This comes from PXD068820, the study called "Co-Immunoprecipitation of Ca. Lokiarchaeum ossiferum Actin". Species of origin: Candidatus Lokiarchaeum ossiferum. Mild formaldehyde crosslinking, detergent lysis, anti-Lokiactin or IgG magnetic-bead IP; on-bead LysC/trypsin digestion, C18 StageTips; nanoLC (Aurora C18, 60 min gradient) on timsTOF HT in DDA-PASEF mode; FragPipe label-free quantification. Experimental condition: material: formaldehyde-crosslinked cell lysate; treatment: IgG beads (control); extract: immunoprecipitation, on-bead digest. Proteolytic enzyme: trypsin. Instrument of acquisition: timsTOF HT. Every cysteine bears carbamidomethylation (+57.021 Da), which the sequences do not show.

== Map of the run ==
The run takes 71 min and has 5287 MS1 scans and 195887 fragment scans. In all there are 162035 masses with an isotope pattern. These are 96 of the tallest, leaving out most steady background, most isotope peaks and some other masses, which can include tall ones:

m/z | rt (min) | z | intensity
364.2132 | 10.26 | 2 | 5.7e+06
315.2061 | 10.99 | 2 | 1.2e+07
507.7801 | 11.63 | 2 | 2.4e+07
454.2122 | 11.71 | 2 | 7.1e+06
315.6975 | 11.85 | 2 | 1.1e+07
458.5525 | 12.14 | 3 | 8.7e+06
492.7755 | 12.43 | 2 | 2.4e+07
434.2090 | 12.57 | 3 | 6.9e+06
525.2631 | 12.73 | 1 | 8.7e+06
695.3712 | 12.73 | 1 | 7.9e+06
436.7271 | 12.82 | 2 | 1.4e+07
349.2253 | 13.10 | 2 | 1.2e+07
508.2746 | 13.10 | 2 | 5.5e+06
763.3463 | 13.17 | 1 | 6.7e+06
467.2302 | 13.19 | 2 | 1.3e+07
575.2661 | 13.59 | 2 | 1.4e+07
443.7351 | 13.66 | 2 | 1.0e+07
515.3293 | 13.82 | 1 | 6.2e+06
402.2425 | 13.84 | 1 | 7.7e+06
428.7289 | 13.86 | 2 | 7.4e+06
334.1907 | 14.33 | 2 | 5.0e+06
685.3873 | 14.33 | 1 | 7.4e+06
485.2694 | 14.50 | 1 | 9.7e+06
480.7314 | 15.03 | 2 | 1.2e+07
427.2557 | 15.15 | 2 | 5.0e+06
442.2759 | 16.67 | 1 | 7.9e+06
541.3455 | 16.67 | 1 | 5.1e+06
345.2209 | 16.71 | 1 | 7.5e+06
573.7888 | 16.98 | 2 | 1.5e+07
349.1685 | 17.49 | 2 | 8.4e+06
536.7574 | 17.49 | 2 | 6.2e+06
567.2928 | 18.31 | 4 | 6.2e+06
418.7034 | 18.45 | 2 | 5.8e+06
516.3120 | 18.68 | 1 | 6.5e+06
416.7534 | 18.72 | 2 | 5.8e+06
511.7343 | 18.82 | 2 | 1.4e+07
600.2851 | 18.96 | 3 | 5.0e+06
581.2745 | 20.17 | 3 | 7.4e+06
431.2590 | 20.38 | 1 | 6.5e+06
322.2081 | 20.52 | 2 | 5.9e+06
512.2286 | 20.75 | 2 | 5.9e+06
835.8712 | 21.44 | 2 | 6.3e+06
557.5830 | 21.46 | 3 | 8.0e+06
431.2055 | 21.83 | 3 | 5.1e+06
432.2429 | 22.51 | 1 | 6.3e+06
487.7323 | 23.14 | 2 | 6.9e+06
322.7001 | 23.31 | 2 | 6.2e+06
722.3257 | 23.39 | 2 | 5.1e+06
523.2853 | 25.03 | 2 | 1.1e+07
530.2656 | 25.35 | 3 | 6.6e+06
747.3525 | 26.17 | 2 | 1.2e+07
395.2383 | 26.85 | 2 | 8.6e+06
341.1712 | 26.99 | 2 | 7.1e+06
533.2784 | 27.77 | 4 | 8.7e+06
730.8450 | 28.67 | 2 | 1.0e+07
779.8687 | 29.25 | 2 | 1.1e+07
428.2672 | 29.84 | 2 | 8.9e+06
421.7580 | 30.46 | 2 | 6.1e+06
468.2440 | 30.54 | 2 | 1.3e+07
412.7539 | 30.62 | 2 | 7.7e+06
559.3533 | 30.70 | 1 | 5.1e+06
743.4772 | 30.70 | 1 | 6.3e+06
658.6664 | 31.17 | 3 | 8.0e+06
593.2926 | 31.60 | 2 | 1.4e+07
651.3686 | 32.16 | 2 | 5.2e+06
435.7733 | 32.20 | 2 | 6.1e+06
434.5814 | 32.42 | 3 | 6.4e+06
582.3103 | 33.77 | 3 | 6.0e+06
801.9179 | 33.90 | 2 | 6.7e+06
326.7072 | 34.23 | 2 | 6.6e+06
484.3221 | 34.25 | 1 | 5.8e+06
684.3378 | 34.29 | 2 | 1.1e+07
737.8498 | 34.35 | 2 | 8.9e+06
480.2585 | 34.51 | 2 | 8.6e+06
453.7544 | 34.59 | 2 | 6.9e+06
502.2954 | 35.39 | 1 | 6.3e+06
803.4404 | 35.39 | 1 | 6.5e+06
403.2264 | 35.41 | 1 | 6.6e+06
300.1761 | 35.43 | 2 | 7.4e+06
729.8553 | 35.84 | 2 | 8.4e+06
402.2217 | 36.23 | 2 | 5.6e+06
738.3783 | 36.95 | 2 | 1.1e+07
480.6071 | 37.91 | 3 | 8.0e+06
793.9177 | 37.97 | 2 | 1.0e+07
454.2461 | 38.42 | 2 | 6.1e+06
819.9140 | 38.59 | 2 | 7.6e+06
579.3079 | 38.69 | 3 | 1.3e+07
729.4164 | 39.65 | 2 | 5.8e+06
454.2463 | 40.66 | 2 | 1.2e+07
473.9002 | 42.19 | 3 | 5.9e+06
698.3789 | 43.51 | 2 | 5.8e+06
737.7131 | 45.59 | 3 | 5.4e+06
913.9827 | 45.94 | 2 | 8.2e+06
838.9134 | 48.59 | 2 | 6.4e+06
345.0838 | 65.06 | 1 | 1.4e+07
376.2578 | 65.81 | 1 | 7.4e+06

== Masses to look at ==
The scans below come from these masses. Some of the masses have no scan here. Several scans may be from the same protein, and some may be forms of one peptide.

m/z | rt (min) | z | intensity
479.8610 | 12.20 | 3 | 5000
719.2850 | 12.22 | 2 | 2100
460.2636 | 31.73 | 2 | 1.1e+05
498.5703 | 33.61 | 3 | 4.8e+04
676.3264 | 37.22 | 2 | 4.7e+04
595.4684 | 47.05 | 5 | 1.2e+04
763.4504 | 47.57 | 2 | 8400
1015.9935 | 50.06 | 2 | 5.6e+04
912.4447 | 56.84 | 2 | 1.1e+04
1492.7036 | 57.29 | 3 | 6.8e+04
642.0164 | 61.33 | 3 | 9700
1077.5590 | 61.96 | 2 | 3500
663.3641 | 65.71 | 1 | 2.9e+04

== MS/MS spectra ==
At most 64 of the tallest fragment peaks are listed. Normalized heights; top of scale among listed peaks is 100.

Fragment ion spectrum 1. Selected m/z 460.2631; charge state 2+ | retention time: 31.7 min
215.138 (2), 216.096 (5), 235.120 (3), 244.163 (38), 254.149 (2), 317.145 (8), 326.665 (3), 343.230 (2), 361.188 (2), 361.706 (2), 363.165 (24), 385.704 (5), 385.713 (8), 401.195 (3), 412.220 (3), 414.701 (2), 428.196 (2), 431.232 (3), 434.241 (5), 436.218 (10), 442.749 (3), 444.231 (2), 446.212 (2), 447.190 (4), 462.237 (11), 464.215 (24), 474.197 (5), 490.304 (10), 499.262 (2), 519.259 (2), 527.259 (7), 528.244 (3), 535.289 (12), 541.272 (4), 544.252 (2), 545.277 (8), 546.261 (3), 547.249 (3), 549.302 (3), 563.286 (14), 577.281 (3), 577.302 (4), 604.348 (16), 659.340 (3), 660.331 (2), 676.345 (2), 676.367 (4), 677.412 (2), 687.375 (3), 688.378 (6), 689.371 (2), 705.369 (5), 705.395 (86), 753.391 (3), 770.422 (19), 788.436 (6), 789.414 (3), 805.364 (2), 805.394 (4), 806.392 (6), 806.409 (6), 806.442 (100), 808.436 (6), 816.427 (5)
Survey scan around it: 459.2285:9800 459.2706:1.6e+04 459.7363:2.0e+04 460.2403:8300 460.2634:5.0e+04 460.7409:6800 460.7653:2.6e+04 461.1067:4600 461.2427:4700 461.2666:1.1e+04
What each peak is:
ion	m/z
b2	215.138
int. TN	216.096
y2	244.163
int. TTN	317.145
y3	343.230
int. NFV	361.188
int. TNF	363.165
b4-H2O	412.220
int. TNFV	462.237
int. TTNF	464.215
y4	490.304
a5	549.302
b5	577.302
y5	604.348
b6-NH3	659.340
b6	676.367
y6-H2O	687.375
y6-NH3	688.378
y6	705.395
y7-H2O	788.436
y7-NH3	789.414
y7	806.442
Peptide: ITTNFVPK (confidence 99%)
Source protein: Exosome complex component Rrp42 (NEF87_002549, A0ABY6HUP0)

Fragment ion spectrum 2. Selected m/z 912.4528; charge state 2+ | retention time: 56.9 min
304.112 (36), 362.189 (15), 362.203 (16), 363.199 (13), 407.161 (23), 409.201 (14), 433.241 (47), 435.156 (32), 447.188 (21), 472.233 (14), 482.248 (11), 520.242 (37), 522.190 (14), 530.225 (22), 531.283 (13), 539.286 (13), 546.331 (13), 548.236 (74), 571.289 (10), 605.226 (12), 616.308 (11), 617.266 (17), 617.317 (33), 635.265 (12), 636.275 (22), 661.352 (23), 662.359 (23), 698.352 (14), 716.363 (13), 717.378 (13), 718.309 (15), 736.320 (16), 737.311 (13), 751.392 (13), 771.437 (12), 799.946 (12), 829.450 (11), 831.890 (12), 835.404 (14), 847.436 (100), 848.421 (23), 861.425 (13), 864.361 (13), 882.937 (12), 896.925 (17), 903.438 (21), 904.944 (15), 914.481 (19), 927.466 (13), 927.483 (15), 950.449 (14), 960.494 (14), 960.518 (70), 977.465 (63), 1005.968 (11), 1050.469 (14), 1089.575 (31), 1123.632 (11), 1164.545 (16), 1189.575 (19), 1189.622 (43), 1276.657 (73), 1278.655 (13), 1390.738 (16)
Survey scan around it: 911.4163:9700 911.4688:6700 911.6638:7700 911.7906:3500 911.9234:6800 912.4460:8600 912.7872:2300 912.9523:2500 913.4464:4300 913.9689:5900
What each peak is:
ion	m/z
b3	304.112
y3	362.203
a4	407.161
y4	433.241
b4	435.156
int. SDML	447.188
a5	520.242
b5-H2O	530.225
y5	546.331
b5	548.236
b6-H2O	617.266
b6	635.265
y6	661.352
b7-H2O	718.309
b7	736.320
y7	847.436
b8	864.361
prec-H2O++	903.438
y8	960.518
b9	977.465
y10	1189.622
y11	1276.657
Peptide: TSDMLSTQIWDLASQK (confidence 99%)
Source protein: GTP-binding protein (NEF87_004166, A0ABY6HZ74)

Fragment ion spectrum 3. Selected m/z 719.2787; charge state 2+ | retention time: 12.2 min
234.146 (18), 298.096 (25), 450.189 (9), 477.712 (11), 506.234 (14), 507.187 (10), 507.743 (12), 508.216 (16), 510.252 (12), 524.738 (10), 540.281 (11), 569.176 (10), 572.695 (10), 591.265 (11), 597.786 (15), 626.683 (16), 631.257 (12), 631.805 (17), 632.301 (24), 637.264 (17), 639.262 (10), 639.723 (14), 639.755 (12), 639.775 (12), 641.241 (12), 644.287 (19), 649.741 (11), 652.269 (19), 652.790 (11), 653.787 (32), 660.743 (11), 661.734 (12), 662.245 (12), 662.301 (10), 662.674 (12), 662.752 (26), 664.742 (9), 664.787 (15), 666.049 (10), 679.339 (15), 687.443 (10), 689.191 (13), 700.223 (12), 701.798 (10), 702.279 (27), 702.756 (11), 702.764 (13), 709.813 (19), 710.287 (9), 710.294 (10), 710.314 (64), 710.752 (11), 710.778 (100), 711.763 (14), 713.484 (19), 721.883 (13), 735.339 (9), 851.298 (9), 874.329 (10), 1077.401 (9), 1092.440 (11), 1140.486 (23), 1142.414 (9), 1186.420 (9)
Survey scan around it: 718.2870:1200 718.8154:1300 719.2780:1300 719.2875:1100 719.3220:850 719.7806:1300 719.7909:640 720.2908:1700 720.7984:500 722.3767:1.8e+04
What each peak is:
ion	m/z
y2	234.146
b2	298.096
y4	510.252
y10++	639.262
prec-H2O++	710.287
prec-NH3++	710.778
y6-NH3	735.339
y9	1140.486
b9-H2O	1186.420
Peptide: CHNCNQNFESK (confidence 90%)
Source protein: Uncharacterized protein (NEF87_002529, A0ABY6HUV7)

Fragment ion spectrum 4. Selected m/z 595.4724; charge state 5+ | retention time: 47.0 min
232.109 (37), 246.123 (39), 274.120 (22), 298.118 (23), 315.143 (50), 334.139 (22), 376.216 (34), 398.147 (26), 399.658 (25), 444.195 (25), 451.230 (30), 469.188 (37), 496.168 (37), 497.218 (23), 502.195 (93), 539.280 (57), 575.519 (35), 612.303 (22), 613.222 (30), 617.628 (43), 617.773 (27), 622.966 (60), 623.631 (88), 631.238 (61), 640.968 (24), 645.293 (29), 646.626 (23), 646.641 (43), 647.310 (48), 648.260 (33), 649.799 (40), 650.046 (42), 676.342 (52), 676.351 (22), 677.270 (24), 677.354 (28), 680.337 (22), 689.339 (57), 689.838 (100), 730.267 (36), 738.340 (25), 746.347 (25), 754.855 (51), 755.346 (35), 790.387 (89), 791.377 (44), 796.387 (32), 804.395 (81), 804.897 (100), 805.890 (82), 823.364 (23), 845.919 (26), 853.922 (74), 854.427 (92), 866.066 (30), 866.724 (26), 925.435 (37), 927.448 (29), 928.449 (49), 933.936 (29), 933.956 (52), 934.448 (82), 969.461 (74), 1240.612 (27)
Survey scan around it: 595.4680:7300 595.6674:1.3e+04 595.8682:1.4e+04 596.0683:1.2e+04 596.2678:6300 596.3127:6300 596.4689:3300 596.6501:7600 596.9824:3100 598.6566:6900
What each peak is:
ion	m/z
b2-H2O	298.118
y3	376.216
b3	444.195
int. HEAL	451.230
int. MHEA	469.188
int. VMHE	497.218
y4	539.280
y10-NH3++	612.303
b16+++	645.293
y5	676.342
y11-H2O++	680.337
y11++	689.339
y12-NH3++	746.347
y12++	754.855
y6	790.387
y13++	804.395
y13++ iso1	804.897
b21+++	866.724
y7	927.448
y10	1240.612
Peptide: EWQRGDVFTCSVMHEALHNHYTQK (confidence 90%)

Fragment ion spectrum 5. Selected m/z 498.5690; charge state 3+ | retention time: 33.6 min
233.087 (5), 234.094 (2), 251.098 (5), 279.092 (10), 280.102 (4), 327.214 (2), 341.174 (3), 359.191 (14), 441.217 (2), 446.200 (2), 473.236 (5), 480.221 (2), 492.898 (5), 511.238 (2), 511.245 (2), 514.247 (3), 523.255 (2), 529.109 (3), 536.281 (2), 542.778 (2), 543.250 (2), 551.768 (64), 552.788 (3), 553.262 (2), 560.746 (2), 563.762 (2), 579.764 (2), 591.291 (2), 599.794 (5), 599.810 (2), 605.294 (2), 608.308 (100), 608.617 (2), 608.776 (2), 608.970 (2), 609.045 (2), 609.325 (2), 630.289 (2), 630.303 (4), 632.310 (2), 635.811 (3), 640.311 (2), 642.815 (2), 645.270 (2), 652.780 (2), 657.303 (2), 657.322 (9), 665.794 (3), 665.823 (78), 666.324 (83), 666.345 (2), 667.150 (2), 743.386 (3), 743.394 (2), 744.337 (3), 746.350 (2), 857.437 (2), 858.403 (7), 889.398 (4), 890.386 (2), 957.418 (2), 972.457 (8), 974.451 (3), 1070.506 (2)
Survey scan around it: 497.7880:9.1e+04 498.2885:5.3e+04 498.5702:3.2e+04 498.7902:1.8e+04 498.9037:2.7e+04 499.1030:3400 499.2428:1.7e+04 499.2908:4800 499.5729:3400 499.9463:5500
What each peak is:
ion	m/z
a2	251.098
b2	279.092
int. IGR	327.214
y3	359.191
y4	473.236
prec-NH3+++	492.898
b9++	511.238
y9-H2O++	514.247
y9++	523.255
y10-NH3++	543.250
y10++	551.768
y11-NH3++	599.794
b5	605.294
y11++	608.308
y12-NH3++	657.303
b12-NH3++	665.794
y12++	665.823
y12++ iso1	666.324
y8	889.398
Peptide: YDIGRPFGDNPDK (confidence 99%)
Source protein: Exosome complex component Rrp42 (NEF87_002549, A0ABY6HUP0)

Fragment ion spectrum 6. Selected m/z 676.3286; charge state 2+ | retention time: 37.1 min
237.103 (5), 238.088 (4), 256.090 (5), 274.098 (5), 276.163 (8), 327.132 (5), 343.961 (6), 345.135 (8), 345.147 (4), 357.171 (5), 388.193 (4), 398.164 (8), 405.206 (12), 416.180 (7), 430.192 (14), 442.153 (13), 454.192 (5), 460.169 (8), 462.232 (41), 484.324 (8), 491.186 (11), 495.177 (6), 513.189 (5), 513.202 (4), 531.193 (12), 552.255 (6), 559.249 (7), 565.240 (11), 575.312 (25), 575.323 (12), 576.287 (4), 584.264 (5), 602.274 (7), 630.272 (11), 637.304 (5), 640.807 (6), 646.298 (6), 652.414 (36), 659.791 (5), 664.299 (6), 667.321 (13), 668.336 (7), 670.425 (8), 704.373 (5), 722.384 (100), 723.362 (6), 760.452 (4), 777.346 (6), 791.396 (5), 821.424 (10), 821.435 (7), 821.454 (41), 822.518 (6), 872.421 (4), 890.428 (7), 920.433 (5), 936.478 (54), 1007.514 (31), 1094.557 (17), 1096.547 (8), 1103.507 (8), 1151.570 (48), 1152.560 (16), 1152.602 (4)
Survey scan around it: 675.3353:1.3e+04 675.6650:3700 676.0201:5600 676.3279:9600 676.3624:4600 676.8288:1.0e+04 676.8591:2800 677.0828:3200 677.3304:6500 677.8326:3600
What each peak is:
ion	m/z
y2	276.163
b4-H2O	327.132
b4	345.135
b5-H2O	398.164
y3	405.206
b5	416.180
y4	462.232
b6-H2O	513.189
y5	575.312
y11++	576.287
a7	602.274
b7	630.272
y12++	640.807
prec-H2O++	667.321
y6-H2O	704.373
y6	722.384
b8	777.346
y7	821.454
b9-H2O	872.421
b9	890.428
y8	936.478
y9	1007.514
y10	1094.557
y11	1151.570
Peptide: AEGSADVFLGETR (confidence 99%)
Source protein: Exosome complex component Rrp42 (NEF87_002549, A0ABY6HUP0)

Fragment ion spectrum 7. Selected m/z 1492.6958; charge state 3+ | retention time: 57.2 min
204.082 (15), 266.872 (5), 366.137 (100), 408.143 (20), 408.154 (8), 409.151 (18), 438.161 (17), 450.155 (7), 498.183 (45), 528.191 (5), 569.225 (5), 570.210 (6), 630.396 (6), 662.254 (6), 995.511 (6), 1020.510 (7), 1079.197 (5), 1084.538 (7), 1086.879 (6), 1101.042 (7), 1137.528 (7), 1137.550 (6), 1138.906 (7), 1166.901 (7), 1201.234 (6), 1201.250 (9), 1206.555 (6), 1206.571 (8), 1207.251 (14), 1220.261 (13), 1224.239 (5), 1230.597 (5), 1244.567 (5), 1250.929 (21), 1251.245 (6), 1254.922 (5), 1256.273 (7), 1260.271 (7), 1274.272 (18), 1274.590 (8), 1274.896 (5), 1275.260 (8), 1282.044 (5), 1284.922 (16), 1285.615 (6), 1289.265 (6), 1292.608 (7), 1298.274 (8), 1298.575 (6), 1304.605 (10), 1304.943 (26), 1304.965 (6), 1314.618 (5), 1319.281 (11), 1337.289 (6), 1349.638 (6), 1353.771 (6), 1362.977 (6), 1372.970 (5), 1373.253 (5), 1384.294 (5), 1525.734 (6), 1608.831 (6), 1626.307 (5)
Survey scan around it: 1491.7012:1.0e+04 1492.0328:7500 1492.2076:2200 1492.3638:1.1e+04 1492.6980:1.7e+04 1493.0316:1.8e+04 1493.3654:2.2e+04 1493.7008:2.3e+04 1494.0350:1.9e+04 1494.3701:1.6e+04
What each peak is: -
Peptide: not identified

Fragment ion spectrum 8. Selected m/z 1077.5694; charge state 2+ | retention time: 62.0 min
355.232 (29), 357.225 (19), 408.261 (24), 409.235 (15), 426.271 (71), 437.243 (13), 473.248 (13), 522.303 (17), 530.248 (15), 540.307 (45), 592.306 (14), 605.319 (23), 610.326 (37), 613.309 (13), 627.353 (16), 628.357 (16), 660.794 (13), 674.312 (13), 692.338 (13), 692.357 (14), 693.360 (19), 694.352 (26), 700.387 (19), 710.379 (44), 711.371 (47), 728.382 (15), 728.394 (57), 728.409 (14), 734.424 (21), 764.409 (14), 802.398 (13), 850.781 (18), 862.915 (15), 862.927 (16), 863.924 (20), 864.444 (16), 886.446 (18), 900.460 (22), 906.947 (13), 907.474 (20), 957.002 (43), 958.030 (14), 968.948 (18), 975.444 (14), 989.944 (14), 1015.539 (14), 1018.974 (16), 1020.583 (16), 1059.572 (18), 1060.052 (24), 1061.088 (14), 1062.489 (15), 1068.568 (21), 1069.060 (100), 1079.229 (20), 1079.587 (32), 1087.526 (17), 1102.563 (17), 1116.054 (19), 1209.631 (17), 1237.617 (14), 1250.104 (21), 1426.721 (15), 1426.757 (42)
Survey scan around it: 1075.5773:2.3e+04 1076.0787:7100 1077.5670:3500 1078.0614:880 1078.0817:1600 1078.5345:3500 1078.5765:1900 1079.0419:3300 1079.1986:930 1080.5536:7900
What each peak is:
ion	m/z
b3	355.232
b4-H2O	408.261
b4	426.271
b5-H2O	522.303
b5	540.307
y5	605.319
b6-NH3	610.326
b6	627.353
y6	692.338
b7-H2O	710.379
b7-NH3	711.371
b7	728.394
y13++	764.409
y16++	900.460
y17++	957.002
prec-H2O++	1068.568
prec-NH3++	1069.060
y12	1426.757
Peptide: QILANSTPYFLTLSDTLEK (confidence 90%)
Source protein: GTP-binding protein (NEF87_004658, A0ABY6HXW9)

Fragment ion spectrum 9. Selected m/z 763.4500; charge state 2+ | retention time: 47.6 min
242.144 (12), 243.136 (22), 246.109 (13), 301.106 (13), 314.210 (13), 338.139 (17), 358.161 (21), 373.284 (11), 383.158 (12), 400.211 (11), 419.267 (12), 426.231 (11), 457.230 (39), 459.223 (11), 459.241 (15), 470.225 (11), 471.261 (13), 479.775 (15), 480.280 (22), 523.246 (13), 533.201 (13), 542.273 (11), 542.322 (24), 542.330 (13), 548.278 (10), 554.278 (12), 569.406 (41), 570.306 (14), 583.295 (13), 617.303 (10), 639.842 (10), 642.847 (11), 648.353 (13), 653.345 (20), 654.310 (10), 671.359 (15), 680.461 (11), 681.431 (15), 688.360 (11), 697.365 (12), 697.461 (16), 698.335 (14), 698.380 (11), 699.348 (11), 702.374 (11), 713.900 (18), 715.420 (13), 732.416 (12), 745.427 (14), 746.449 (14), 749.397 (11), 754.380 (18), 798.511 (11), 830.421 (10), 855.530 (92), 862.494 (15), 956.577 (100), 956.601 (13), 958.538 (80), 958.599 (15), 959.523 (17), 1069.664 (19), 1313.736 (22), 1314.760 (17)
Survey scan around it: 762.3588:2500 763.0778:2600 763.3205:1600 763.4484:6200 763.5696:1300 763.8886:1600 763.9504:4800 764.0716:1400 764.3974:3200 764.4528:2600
What each peak is:
ion	m/z
a3	314.210
int. LED	358.161
y3	373.284
y8-H2O++	419.267
b4	457.230
a5	542.322
y5	569.406
b5	570.306
b6-H2O	653.345
b6	671.359
y6	697.461
y13++	713.900
y7	798.511
y8	855.530
y9	956.577
y10	1069.664
y12	1313.736
Peptide: VLEDLTGTQPVILK (confidence 99%)
Source protein: 50S ribosomal protein L5 (NEF87_003555, A0ABY6HV33)

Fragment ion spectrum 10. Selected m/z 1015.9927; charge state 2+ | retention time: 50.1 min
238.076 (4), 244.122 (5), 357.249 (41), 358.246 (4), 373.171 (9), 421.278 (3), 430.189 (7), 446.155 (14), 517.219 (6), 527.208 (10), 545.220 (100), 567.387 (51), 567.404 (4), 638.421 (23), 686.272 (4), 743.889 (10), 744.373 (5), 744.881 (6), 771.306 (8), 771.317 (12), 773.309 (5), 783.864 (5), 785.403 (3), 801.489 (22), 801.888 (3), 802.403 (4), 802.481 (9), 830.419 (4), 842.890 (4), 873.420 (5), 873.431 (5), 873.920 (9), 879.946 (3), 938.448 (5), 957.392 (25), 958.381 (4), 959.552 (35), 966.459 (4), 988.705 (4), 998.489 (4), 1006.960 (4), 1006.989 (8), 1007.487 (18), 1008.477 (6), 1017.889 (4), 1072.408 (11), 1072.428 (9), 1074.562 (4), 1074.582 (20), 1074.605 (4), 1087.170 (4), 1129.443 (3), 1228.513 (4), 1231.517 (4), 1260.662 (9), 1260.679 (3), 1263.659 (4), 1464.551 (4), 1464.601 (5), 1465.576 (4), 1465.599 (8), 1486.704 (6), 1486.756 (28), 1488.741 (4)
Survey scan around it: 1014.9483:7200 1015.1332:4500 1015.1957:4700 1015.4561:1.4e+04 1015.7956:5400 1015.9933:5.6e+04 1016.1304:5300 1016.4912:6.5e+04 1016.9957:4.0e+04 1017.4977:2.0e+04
What each peak is:
ion	m/z
y3	357.249
b4	373.171
int. PLPI	421.278
b5	430.189
b6-H2O	527.208
b6	545.220
y5	567.387
y6	638.421
y13++	743.889
b8	771.317
y7	801.489
y16++	873.420
y16++ iso1	873.920
b9	957.392
y9	959.552
y18++	966.459
prec-H2O++	1006.989
prec-NH3++	1007.487
b10	1072.428
y10	1074.582
b11	1129.443
y11	1260.662
b14	1464.601
b14 iso1	1465.599
y13	1486.756
Peptide: VGESGDPEWDGTYAPLPIK (confidence 99%)
Source protein: Exosome complex component Rrp42 (NEF87_002549, A0ABY6HUP0)

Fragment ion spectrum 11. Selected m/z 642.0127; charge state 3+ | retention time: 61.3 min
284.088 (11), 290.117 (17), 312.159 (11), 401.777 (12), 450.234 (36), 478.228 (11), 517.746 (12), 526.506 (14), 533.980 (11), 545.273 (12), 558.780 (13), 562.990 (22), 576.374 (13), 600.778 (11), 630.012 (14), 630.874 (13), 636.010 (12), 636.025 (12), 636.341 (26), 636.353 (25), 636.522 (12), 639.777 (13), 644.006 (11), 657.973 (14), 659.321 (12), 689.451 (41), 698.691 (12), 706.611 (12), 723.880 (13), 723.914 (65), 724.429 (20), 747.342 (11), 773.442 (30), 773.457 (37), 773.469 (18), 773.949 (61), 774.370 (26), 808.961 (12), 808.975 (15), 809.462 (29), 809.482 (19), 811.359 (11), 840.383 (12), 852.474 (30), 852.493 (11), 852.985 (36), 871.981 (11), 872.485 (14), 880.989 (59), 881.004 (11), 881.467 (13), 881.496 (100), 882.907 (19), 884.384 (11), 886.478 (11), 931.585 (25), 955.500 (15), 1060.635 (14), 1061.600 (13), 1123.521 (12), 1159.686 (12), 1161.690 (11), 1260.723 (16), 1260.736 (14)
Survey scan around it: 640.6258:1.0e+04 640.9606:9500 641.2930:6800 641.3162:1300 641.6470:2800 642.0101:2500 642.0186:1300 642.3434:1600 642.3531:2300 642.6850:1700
What each peak is:
ion	m/z
b3-H2O	290.117
y7++	401.777
a5	450.234
b5	478.228
y5	576.374
y11++	630.874
prec-H2O+++	636.010
prec-NH3+++	636.341
y6	689.451
y12++	723.914
b7-H2O	747.342
y13++	773.442
y14++	808.961
y15++	852.474
y16-H2O++	871.981
y16-NH3++	872.485
y16++	880.989
y16++ iso1	881.496
y8	931.585
y9	1060.635
y10	1159.686
y11	1260.736
Peptide: YGSAVWTVEEIITLSKK (confidence 99%)
Source protein: Exosome complex component Rrp42 (NEF87_002549, A0ABY6HUP0)

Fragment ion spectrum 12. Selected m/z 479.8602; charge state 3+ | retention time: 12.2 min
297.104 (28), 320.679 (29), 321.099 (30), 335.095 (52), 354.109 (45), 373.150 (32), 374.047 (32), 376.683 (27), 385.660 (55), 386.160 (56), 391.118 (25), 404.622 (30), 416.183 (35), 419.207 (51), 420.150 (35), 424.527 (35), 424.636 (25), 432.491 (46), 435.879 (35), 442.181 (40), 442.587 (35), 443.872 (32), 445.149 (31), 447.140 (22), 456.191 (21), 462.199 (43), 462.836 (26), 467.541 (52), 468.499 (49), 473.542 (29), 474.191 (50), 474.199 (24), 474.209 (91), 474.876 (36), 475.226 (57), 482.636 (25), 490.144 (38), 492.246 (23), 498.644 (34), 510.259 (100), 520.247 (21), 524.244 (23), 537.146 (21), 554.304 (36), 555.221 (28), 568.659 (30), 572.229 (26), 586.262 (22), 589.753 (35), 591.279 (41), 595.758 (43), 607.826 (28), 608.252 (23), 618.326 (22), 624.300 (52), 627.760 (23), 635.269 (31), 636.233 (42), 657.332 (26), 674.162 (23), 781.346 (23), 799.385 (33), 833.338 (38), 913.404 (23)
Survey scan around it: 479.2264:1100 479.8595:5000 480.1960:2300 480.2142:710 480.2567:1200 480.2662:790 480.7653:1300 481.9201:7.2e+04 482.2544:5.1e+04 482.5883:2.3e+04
What each peak is:
ion	m/z
b5-NH3++	335.095
y6++	376.683
prec-NH3+++	474.191
y4-H2O	492.246
y4	510.259
y5	624.300
Peptide: CHNCNQNFESK (confidence 90%)
Source protein: Uncharacterized protein (NEF87_002529, A0ABY6HUV7)

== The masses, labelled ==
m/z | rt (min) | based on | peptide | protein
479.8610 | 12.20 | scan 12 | CHNCNQNFESK | Uncharacterized protein (A0ABY6HUV7)
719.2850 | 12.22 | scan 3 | CHNCNQNFESK | Uncharacterized protein (A0ABY6HUV7)
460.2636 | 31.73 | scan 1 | ITTNFVPK | Exosome complex component Rrp42 (A0ABY6HUP0)
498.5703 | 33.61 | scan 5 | YDIGRPFGDNPDK | Exosome complex component Rrp42 (A0ABY6HUP0)
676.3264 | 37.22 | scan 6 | AEGSADVFLGETR | Exosome complex component Rrp42 (A0ABY6HUP0)
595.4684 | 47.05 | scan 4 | EWQRGDVFTCSVMHEALHNHYTQK | -
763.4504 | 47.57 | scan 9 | VLEDLTGTQPVILK | 50S ribosomal protein L5 (A0ABY6HV33)
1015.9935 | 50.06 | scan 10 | VGESGDPEWDGTYAPLPIK | Exosome complex component Rrp42 (A0ABY6HUP0)
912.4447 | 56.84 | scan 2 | TSDMLSTQIWDLASQK | GTP-binding protein (A0ABY6HZ74)
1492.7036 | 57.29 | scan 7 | unlabelled | -
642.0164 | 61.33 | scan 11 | YGSAVWTVEEIITLSKK | Exosome complex component Rrp42 (A0ABY6HUP0)
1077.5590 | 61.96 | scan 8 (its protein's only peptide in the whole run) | QILANSTPYFLTLSDTLEK | GTP-binding protein (A0ABY6HXW9) (rests on one peptide)
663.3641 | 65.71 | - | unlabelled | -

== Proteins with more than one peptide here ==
- Scans 1, 5, 6, 10 and 11: 5 peptides of Exosome complex component Rrp42 (NEF87_002549, A0ABY6HUP0). These scans cover residues 38-58, 65-77, 171-189 and 236-252 of its 274 residues.